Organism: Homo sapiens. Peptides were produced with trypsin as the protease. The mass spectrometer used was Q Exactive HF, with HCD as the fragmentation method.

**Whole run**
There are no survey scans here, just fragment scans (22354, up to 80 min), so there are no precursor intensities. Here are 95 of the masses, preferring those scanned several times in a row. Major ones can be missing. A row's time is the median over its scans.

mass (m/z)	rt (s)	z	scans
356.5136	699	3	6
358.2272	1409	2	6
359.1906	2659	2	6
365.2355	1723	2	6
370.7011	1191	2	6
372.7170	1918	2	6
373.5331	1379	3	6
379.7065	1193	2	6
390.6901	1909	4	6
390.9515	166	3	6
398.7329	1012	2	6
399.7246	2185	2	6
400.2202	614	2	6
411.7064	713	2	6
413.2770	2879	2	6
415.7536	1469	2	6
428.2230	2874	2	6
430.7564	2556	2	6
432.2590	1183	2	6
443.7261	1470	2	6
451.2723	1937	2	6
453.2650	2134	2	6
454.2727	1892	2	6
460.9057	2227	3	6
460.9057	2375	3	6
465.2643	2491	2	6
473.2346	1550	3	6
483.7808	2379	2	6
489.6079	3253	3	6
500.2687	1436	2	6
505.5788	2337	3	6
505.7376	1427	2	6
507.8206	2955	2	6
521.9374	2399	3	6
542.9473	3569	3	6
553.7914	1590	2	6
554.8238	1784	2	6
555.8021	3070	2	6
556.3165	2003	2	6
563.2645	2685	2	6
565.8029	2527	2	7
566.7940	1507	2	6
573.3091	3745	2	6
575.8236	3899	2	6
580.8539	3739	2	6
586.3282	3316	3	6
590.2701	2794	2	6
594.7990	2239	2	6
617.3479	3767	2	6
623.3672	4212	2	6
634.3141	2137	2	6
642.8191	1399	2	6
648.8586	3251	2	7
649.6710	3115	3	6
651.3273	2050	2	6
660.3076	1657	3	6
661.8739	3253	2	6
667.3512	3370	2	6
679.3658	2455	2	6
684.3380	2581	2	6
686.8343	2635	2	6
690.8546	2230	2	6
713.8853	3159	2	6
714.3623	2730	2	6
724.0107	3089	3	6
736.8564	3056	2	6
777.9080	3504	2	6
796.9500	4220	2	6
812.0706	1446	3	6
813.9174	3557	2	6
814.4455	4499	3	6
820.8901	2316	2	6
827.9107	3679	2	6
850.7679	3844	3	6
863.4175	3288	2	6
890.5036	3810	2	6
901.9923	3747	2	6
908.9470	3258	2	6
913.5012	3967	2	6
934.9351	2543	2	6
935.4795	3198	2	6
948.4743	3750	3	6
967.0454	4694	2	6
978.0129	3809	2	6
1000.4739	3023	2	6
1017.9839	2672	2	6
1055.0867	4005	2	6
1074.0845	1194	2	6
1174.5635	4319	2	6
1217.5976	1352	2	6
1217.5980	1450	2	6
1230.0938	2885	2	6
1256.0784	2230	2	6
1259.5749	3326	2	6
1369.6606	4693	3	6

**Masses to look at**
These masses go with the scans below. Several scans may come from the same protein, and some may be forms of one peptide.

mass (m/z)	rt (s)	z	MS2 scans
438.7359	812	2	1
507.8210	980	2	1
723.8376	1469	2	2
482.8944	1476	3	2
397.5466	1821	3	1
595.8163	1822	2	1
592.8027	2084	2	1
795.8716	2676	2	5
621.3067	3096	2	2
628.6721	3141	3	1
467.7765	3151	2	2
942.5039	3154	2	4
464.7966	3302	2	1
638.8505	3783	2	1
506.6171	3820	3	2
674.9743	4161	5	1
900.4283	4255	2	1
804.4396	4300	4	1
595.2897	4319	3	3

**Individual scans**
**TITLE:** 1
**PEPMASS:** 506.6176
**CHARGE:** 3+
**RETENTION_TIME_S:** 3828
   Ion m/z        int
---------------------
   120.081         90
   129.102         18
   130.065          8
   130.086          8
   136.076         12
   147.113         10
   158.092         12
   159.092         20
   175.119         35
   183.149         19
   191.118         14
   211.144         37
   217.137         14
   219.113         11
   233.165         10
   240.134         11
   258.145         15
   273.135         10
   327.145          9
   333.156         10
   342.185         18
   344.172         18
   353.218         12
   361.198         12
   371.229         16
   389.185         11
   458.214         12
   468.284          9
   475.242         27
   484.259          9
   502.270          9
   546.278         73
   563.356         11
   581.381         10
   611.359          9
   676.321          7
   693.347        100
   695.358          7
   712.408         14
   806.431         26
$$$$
Proposed peptides:
- EKLPLMIFANWR, 99%
Peaks accounted for: 175.119: y1 | 361.198: y2 | 475.242: y3 | 546.278: y4 | 693.347: y5 | 806.431: y6 | 258.145: b2 | 371.229: b3 | 468.284: b4 | 712.408: b6 | 158.092: y1-17 | 344.172: y2-17 | 458.214: y3-17 | 676.321: y5-17 | 240.134: b2-18 | 353.218: b3-18 | 563.356: b5-18 | 183.149: internal LP-28 | 191.118: internal FA-28 | 211.144: internal LP | 219.113: internal FA | 333.156: internal FAN | 342.185: internal PLM | 120.081: imm. F | 159.092: imm. W

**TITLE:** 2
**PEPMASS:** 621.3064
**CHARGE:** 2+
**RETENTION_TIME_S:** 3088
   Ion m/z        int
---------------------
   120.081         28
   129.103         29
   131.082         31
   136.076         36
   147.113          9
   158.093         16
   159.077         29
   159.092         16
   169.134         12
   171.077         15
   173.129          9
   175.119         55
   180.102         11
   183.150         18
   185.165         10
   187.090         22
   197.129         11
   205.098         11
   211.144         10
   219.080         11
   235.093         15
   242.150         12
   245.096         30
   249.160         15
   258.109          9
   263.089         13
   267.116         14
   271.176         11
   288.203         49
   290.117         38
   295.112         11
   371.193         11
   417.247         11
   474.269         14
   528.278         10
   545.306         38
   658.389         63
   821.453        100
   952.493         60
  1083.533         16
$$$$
Proposed peptides:
- SAMMYIQELR, 99%
Peaks accounted for: 175.119: y1 | 288.203: y2 | 417.247: y3 | 545.306: y4 | 658.389: y5 | 821.453: y6 | 952.493: y7 | 1083.533: y8 | 159.077: b2 | 290.117: b3 | 158.093: y1-17 | 271.176: y2-17 | 528.278: y4-17 | 131.082: a2 | 235.093: internal MM-28 | 242.150: internal IQ | 258.109: internal QE | 263.089: internal MM | 267.116: internal MY-28 | 295.112: internal MY | 371.193: internal IQE | 136.076: imm. Y

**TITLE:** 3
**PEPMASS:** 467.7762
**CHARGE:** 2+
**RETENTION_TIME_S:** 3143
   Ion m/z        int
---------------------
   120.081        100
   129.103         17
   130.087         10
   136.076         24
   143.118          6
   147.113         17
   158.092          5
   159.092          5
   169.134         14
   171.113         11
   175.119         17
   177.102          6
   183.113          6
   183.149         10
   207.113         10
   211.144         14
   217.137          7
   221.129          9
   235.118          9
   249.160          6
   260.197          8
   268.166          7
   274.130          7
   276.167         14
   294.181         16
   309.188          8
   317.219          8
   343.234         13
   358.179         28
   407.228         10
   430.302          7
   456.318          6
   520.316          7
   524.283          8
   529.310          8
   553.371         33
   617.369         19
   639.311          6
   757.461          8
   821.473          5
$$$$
Proposed peptides:
- IGFPLM(ox)IK, 99%
Peaks accounted for: 147.113: y1 | 260.197: y2 | 407.228: y3 | 520.316: y4 | 617.369: y5 | 309.188: y5^2 | 171.113: b2 | 129.103: y1-18 | 130.087: y1-17 | 343.234: y3-64 | 456.318: y4-64 | 553.371: y5-64 | 757.461: y7-64 | 143.118: a2 | 358.179: internal PLM(ox) | 120.081: imm. F

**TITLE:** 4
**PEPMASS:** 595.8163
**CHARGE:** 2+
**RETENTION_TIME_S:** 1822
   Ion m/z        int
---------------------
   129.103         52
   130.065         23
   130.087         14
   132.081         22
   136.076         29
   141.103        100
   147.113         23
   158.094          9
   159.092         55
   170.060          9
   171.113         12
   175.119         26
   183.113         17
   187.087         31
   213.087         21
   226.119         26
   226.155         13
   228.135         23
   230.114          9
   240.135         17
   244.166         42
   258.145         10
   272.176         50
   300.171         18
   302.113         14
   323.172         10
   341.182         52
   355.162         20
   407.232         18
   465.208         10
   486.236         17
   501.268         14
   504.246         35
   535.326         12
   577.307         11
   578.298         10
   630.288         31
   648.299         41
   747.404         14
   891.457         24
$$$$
Proposed peptides:
- LWGSPDKYPK, 98%
Peaks accounted for: 147.113: y1 | 244.166: y2 | 407.232: y3 | 535.326: y4 | 747.404: y6 | 891.457: y8 | 300.171: b2 | 129.103: y1-18 | 130.087: y1-17 | 226.155: y2-18 | 272.176: a2 | 341.182: internal PDK | 504.246: internal PDKY | 136.076: imm. Y | 159.092: imm. W

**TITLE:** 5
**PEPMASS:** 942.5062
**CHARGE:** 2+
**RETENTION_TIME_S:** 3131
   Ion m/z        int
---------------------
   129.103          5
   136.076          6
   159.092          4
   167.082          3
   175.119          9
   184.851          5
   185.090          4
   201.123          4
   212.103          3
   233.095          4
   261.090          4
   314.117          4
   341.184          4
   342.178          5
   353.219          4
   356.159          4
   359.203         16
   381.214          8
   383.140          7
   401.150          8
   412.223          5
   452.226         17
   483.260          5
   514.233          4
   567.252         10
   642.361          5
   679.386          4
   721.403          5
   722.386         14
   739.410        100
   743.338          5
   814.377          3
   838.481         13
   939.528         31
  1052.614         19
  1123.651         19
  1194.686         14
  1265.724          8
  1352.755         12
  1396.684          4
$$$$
Proposed peptides:
- EMASLSAAAITVPPSVPSR, 99%
Peaks accounted for: 175.119: y1 | 359.203: y3 | 642.361: y6 | 739.410: y7 | 838.481: y8 | 939.528: y9 | 1052.614: y10 | 1123.651: y11 | 1194.686: y12 | 1265.724: y13 | 1352.755: y14 | 261.090: b2 | 342.178: y3-17 | 721.403: y7-18 | 722.386: y7-17 | 314.117: b3-18 | 401.150: b4-18 | 514.233: b5-18 | 743.338: b8-18 | 814.377: b9-18 | 233.095: a2 | 201.123: internal SL | 381.214: internal VPPS

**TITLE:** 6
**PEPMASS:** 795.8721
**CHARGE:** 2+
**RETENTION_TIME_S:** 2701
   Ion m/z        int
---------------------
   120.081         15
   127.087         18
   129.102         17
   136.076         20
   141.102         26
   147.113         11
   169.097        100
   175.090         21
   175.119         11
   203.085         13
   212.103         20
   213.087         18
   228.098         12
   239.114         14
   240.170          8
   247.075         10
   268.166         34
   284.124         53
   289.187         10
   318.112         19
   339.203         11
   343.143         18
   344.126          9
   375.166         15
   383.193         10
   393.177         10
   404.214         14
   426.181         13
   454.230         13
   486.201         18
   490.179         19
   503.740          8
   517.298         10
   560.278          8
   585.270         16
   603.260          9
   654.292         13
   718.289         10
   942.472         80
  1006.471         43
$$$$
Proposed peptides:
- AMDPAVPNM(ox)MIDAAK, 50%
- AMDPAVPNMM(ox)IDAAK, 45%
Positional isomers that this scan does not fully resolve.
Fragments explained for the leading candidate: 147.113: y1 | 289.187: y3 | 404.214: y4 | 517.298: y5 | 1006.471: y9 | 503.740: y9^2 | 203.085: b2 | 318.112: b3 | 486.201: b5 | 585.270: b6 | 129.102: y1-18 | 942.472: y9-64 | 175.090: a2 | 268.166: internal PAV | 284.124: internal DPA | 344.126: internal MDP | 383.193: internal DPAV | 490.179: internal PNM(ox)M | 603.260: internal PNM(ox)MI | 718.289: internal PNM(ox)MID

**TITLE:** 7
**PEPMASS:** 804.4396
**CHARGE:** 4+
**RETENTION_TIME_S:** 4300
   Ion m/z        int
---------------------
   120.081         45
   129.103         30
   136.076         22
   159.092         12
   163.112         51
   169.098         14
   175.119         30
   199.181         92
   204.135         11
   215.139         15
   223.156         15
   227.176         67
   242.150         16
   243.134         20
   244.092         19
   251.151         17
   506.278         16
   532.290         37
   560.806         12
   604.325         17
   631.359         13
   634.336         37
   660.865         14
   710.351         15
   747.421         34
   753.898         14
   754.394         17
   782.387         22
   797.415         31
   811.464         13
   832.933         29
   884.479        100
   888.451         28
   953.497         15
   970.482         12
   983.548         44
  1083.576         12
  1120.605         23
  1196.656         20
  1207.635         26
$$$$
Proposed peptides:
- LLLEDQVKQEILQASGELSHVHIQSMLR, 99%
Peaks accounted for: 175.119: y1 | 506.278: y4 | 634.336: y5 | 747.421: y6 | 884.479: y7 | 983.548: y8 | 1120.605: y9 | 560.806: y9^2 | 1207.635: y10 | 604.325: y10^2 | 660.865: y11^2 | 753.898: y13^2 | 797.415: y14^2 | 832.933: y15^2 | 953.497: y17^2 | 227.176: b2 | 811.464: b7 | 1196.656: b10 | 888.451: y16-17^2 | 199.181: a2 | 215.139: internal LE-28 | 223.156: internal HI-28 | 242.150: internal LQ | 243.134: internal LE | 244.092: internal DQ | 251.151: internal HI | 754.394: y13^2 M+1

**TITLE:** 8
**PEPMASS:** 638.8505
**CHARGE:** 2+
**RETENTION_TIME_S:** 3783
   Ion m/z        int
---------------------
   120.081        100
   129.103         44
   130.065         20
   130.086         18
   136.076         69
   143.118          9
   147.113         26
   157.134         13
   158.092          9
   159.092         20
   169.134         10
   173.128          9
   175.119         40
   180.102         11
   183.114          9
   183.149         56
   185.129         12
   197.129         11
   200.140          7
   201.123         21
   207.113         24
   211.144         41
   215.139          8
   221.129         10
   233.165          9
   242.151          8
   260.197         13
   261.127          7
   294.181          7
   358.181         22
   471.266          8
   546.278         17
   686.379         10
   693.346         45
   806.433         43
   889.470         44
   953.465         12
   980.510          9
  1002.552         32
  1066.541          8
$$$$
Against scan 1, the neutral mass is about 241.14 Da lighter. Shared peaks include scan 1's y1, y4, y5 and y6. Shifted by that mass: that scan's b6 to 471.266 (b4 here).
Proposed peptides:
- LPLM(ox)IFANWR, 99%
Peaks accounted for: 175.119: y1 | 546.278: y4 | 693.346: y5 | 806.433: y6 | 953.465: y7 | 1066.541: y8 | 211.144: b2 | 471.266: b4 | 158.092: y1-17 | 889.470: y7-64 | 1002.552: y8-64 | 183.149: a2 | 261.127: internal LM(ox) | 358.181: internal PLM(ox) | 120.081: imm. F | 159.092: imm. W

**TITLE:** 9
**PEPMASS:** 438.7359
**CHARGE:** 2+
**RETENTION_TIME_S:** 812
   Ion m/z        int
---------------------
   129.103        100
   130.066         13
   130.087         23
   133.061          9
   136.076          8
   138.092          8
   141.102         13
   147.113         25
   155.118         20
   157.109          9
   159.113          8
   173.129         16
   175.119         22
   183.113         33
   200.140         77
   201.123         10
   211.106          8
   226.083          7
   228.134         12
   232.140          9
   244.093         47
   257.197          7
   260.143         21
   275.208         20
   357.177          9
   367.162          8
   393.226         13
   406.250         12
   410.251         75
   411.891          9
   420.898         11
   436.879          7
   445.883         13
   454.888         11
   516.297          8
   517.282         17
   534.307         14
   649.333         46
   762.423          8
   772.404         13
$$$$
Proposed peptides:
- NLDQMKK, 99%
Peaks accounted for: 147.113: y1 | 275.208: y2 | 406.250: y3 | 534.307: y4 | 649.333: y5 | 762.423: y6 | 228.134: b2 | 129.103: y1-18 | 130.087: y1-17 | 257.197: y2-18 | 516.297: y4-18 | 517.282: y4-17 | 211.106: b2-17 | 200.140: a2 | 357.177: internal LDQ

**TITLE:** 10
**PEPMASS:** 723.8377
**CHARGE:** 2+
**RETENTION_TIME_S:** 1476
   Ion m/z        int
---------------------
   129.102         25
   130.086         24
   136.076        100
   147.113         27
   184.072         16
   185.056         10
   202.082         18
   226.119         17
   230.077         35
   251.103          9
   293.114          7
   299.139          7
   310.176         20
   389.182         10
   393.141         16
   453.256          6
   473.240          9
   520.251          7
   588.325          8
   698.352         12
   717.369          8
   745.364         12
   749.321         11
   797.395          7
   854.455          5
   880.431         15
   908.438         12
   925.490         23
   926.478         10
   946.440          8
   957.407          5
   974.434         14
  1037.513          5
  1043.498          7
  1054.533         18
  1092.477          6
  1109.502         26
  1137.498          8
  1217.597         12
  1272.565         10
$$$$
Proposed peptides:
- NDYEARPQYYK, 99%
Peaks accounted for: 147.113: y1 | 310.176: y2 | 473.240: y3 | 698.352: y5 | 854.455: y6 | 925.490: y7 | 1054.533: y8 | 1217.597: y9 | 230.077: b2 | 393.141: b3 | 749.321: b6 | 974.434: b8 | 1137.498: b9 | 129.102: y1-18 | 130.086: y1-17 | 1037.513: y8-17 | 957.407: b8-17 | 202.082: a2 | 946.440: a8 | 1109.502: a9 | 226.119: internal PQ | 293.114: internal YE | 389.182: internal PQY | 453.256: internal ARPQ | 520.251: internal YEAR | 136.076: imm. Y

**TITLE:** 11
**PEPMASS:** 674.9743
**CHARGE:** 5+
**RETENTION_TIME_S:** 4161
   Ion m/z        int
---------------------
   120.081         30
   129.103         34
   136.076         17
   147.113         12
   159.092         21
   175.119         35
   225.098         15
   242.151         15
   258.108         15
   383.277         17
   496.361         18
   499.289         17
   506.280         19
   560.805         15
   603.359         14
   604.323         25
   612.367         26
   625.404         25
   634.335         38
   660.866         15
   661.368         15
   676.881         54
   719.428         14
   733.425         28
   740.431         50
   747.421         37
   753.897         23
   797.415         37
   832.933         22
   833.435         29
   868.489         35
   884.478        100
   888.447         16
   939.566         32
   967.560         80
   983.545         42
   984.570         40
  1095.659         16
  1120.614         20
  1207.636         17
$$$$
Relative to scan 7, the neutral mass is about 156.11 Da heavier. The peaks in common include scan 7's y9, y9^2, y10, y10^2, y11^2, y13^2, y14^2 and y15^2. Moved by the same mass: that scan's b2 to 383.277 (b3 here), b7 to 967.560 (b8 here).
Proposed peptides:
- RLLLEDQVKQEILQASGELSHVHIQSMLR, 99%
Peaks accounted for: 175.119: y1 | 506.280: y4 | 634.335: y5 | 747.421: y6 | 884.478: y7 | 983.545: y8 | 1120.614: y9 | 560.805: y9^2 | 1207.636: y10 | 604.323: y10^2 | 660.866: y11^2 | 753.897: y13^2 | 797.415: y14^2 | 832.933: y15^2 | 383.277: b3 | 496.361: b4 | 625.404: b5 | 740.431: b6 | 868.489: b7 | 967.560: b8 | 1095.659: b9 | 676.881: b11^2 | 733.425: b12^2 | 888.447: y16-17^2 | 603.359: b10-18^2 | 939.566: a8 | 225.098: internal SH | 242.151: internal LQ | 258.108: internal QE | 499.289: internal KQEI | 661.368: y11^2 M+1 | 833.435: y15^2 M+1

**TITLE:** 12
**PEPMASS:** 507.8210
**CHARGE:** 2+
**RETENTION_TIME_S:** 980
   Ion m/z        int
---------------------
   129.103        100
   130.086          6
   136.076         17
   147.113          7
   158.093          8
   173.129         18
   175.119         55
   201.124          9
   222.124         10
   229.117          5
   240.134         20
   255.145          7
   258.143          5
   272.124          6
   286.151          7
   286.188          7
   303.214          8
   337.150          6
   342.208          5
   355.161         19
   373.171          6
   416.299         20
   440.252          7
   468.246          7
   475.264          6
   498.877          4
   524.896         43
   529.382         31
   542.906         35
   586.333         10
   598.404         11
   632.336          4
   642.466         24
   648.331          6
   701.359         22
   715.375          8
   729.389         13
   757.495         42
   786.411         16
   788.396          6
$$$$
Proposed peptides:
- EKDIIIKR, 99%
Peaks accounted for: 175.119: y1 | 303.214: y2 | 416.299: y3 | 529.382: y4 | 642.466: y5 | 757.495: y6 | 258.143: b2 | 373.171: b3 | 158.093: y1-17 | 286.188: y2-17 | 240.134: b2-18 | 355.161: b3-18 | 468.246: b4-18

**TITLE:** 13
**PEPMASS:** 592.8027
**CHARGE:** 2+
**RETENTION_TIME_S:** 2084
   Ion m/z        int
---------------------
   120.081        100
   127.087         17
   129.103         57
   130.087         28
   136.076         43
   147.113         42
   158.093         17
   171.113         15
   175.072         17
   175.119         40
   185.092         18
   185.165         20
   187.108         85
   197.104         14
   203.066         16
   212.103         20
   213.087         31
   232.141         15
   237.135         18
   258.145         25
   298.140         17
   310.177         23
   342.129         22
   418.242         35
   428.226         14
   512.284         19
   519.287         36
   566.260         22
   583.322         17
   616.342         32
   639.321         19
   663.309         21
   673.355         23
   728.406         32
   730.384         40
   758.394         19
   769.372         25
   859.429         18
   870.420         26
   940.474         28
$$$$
Proposed peptides:
- FPDELAHVEK, 90%
Peaks accounted for: 147.113: y1 | 512.284: y4 | 583.322: y5 | 940.474: y8 | 129.103: y1-18 | 130.087: y1-17 | 258.145: y2-18 | 342.129: internal PDE | 663.309: internal PDELAH | 120.081: imm. F
Probably mixed in: DVGRPNFEEGGPTSVGR, charge 3, m/z 591.96; its peaks: 175.119: y1 | 232.141: y2 | 418.242: y4 | 428.226: b4 | 519.287: y5 | 616.342: y6 | 639.321: b6 | 730.384: y8 | 859.429: y9

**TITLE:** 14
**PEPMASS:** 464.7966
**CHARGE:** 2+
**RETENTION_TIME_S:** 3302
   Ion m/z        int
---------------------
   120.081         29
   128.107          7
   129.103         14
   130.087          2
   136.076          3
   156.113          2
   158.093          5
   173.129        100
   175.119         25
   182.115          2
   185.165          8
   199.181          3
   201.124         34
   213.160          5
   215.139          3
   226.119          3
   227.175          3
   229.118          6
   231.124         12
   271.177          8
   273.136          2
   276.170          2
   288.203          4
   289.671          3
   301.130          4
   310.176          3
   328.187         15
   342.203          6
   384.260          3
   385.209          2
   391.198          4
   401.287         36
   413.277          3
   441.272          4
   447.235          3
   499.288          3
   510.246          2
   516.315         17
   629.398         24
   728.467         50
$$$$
Proposed peptides:
- TVVLDLLR, 99%
Peaks accounted for: 175.119: y1 | 288.203: y2 | 401.287: y3 | 516.315: y4 | 629.398: y5 | 728.467: y6 | 201.124: b2 | 413.277: b4 | 158.093: y1-17 | 271.177: y2-17 | 384.260: y3-17 | 499.288: y4-17 | 173.129: a2 | 185.165: internal VL-28 | 199.181: internal LL-28 | 213.160: internal VL | 227.175: internal LL | 229.118: internal LD | 328.187: internal VLD | 342.203: internal LDL | 441.272: internal VLDL

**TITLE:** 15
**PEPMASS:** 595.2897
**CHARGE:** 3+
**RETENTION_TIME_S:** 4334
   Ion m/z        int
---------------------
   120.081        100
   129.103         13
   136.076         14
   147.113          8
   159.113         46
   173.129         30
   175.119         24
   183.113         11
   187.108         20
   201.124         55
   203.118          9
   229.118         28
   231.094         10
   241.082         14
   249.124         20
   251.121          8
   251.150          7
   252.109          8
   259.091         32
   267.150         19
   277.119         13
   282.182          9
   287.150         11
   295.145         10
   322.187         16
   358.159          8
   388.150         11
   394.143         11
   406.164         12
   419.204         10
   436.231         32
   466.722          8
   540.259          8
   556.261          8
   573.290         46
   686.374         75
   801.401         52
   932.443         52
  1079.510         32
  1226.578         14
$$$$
Proposed peptides:
- LSVEEFFMDLHNFR, 99%
Peaks accounted for: 175.119: y1 | 322.187: y2 | 436.231: y3 | 573.290: y4 | 287.150: y4^2 | 686.374: y5 | 801.401: y6 | 932.443: y7 | 466.722: y7^2 | 1079.510: y8 | 540.259: y8^2 | 1226.578: y9 | 201.124: b2 | 419.204: y3-17 | 556.261: y4-17 | 183.113: b2-18 | 282.182: b3-18 | 173.129: a2 | 159.113: internal SV-28 | 187.108: internal SV | 229.118: internal VE | 241.082: internal EE-18 | 249.124: internal EF-28 | 251.150: internal LH | 252.109: internal HN | 259.091: internal EE | 267.150: internal FF-28 | 277.119: internal EF | 295.145: internal FF | 358.159: internal VEE | 388.150: internal EEF-18 | 394.143: internal FMD | 406.164: internal EEF | 120.081: imm. F

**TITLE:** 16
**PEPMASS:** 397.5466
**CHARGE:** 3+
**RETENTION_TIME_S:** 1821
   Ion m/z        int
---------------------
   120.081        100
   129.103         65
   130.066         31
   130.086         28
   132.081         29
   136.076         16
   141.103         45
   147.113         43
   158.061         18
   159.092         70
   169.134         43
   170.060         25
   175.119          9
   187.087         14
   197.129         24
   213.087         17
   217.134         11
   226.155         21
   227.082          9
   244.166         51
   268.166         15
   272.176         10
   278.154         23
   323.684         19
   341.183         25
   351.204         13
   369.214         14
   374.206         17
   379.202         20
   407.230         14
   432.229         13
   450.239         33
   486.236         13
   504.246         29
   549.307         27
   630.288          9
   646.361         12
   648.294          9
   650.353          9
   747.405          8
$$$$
The same neutral mass as scan 4, in a different charge state and at about the same time. Recurring here: that scan's y1, y2, y3 and y6.
Proposed peptides:
- LWGSPDKYPK, 99%
Peaks accounted for: 147.113: y1 | 244.166: y2 | 407.230: y3 | 268.166: y4^2 | 650.353: y5 | 747.405: y6 | 374.206: y6^2 | 129.103: y1-18 | 130.086: y1-17 | 226.155: y2-18 | 272.176: a2 | 341.183: internal PDK | 504.246: internal PDKY | 136.076: imm. Y | 159.092: imm. W
Probably mixed in: FPVATMK, charge 2, m/z 397.22; its peaks: 278.154: y2 | 379.202: y3 | 450.239: y4 | 549.307: y5 | 646.361: y6

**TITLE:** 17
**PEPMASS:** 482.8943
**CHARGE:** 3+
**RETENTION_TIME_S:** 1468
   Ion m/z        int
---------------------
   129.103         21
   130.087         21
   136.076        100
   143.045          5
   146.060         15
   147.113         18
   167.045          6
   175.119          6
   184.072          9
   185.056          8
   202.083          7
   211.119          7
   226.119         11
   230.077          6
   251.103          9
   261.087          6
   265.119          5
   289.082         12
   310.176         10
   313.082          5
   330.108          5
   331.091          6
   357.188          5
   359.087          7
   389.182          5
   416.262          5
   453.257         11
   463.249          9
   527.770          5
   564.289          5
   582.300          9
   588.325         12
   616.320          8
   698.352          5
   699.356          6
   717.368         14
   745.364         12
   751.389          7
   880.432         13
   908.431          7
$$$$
Same neutral mass as scan 10, at another charge and at about the same time. The peaks in common include that scan's b2, y1, y2 and y5.
Proposed peptides:
- NDYEARPQYYK, 99%
Peaks accounted for: 147.113: y1 | 310.176: y2 | 698.352: y5 | 463.249: y7^2 | 527.770: y8^2 | 230.077: b2 | 129.103: y1-18 | 130.087: y1-17 | 202.083: a2 | 226.119: internal PQ | 357.188: internal EAR | 389.182: internal PQY | 453.257: internal ARPQ | 136.076: imm. Y

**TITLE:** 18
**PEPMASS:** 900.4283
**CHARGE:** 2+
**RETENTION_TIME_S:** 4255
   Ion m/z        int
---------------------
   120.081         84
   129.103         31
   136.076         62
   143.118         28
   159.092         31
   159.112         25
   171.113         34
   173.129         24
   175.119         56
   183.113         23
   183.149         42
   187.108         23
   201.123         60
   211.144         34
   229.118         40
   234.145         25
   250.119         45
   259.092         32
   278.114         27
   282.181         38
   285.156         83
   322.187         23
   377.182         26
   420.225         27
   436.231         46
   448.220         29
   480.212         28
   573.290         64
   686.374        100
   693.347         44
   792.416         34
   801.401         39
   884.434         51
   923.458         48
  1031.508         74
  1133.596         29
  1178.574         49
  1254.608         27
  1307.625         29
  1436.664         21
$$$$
Compared with scan 15, this peptide measures about 15.99 Da heavier. Recurring here: that scan's b2, y1, y2, y3, y4, y5 and y6.
Proposed peptides:
- LSVEEFFM(ox)DLHNFR, 99%
Peaks accounted for: 175.119: y1 | 322.187: y2 | 436.231: y3 | 573.290: y4 | 686.374: y5 | 801.401: y6 | 201.123: b2 | 884.434: y7-64 | 1031.508: y8-64 | 1178.574: y9-64 | 1307.625: y10-64 | 1436.664: y11-64 | 183.113: b2-18 | 282.181: b3-18 | 173.129: a2 | 120.081: imm. F
Probably mixed in: AVNYVGAGTVEFIMDSK, charge 2, m/z 900.95; its peaks: 171.113: b2 | 234.145: y2 | 285.156: b3 | 448.220: b4 | 480.212: y4 | 1254.608: y12

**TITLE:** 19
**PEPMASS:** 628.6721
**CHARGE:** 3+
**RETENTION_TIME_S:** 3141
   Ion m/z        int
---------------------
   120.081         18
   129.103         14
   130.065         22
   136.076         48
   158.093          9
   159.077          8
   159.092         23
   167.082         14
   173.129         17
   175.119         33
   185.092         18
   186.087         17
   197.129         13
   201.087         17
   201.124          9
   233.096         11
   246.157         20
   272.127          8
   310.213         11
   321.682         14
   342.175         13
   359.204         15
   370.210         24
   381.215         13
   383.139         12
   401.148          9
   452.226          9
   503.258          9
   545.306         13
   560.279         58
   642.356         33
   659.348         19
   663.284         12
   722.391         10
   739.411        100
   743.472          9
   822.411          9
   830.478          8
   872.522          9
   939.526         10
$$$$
Same neutral mass as scan 5, at another charge and at about the same time. Recurring here: that scan's y1, y3, y6, y7 and y9.
Proposed peptides:
- EMASLSAAAITVPPSVPSR, 90%
Peaks accounted for: 175.119: y1 | 359.204: y3 | 545.306: y5 | 642.356: y6 | 321.682: y6^2 | 739.411: y7 | 370.210: y7^2 | 939.526: y9 | 158.093: y1-17 | 342.175: y3-17 | 722.391: y7-17 | 401.148: b4-18 | 233.096: a2 | 381.215: internal VPPS

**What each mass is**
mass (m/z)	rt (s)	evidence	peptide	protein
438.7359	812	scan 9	NLDQMKK	DIAPH1
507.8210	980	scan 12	EKDIIIKR	DIAPH1
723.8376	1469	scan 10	NDYEARPQYYK	DIAPH1
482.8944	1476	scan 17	NDYEARPQYYK	DIAPH1
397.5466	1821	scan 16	LWGSPDKYPK	ACACB
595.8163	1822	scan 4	LWGSPDKYPK	ACACB
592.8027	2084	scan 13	FPDELAHVEK	DIAPH1
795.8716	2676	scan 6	AMDPAVPNM(ox)MIDAAK (site uncertain)	DIAPH1
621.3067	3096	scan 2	SAMMYIQELR	DIAPH1
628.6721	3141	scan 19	EMASLSAAAITVPPSVPSR	DIAPH1
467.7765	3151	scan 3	IGFPLM(ox)IK	ACACB
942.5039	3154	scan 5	EMASLSAAAITVPPSVPSR	DIAPH1
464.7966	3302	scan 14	TVVLDLLR	ACACB
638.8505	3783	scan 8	LPLM(ox)IFANWR	ACACB
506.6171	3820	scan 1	EKLPLMIFANWR	ACACB
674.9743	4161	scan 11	RLLLEDQVKQEILQASGELSHVHIQSMLR	ACACB
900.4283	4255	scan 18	LSVEEFFM(ox)DLHNFR	DIAPH1
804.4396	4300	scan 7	LLLEDQVKQEILQASGELSHVHIQSMLR	ACACB
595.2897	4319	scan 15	LSVEEFFMDLHNFR	DIAPH1

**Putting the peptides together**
- Scans 1, 3, 4, 7, 8, 11, 14 and 16: 7 peptides of Acetyl-CoA carboxylase 2 (ACACB, O00763). These scans cover residues 447-454, 1128-1135, 1731-1740, 2147-2158 and 2332-2360 of its 2458 residues.
- Scans 2, 5, 6, 9, 10, 12, 13, 15, 17, 18 and 19: 8 peptides of Protein diaphanous homolog 1 (DIAPH1, O60610). These scans cover residues 115-122, 144-153, 247-261, 422-432, 561-579, 1037-1046, 1058-1064 and 1129-1142 of its 1272 residues.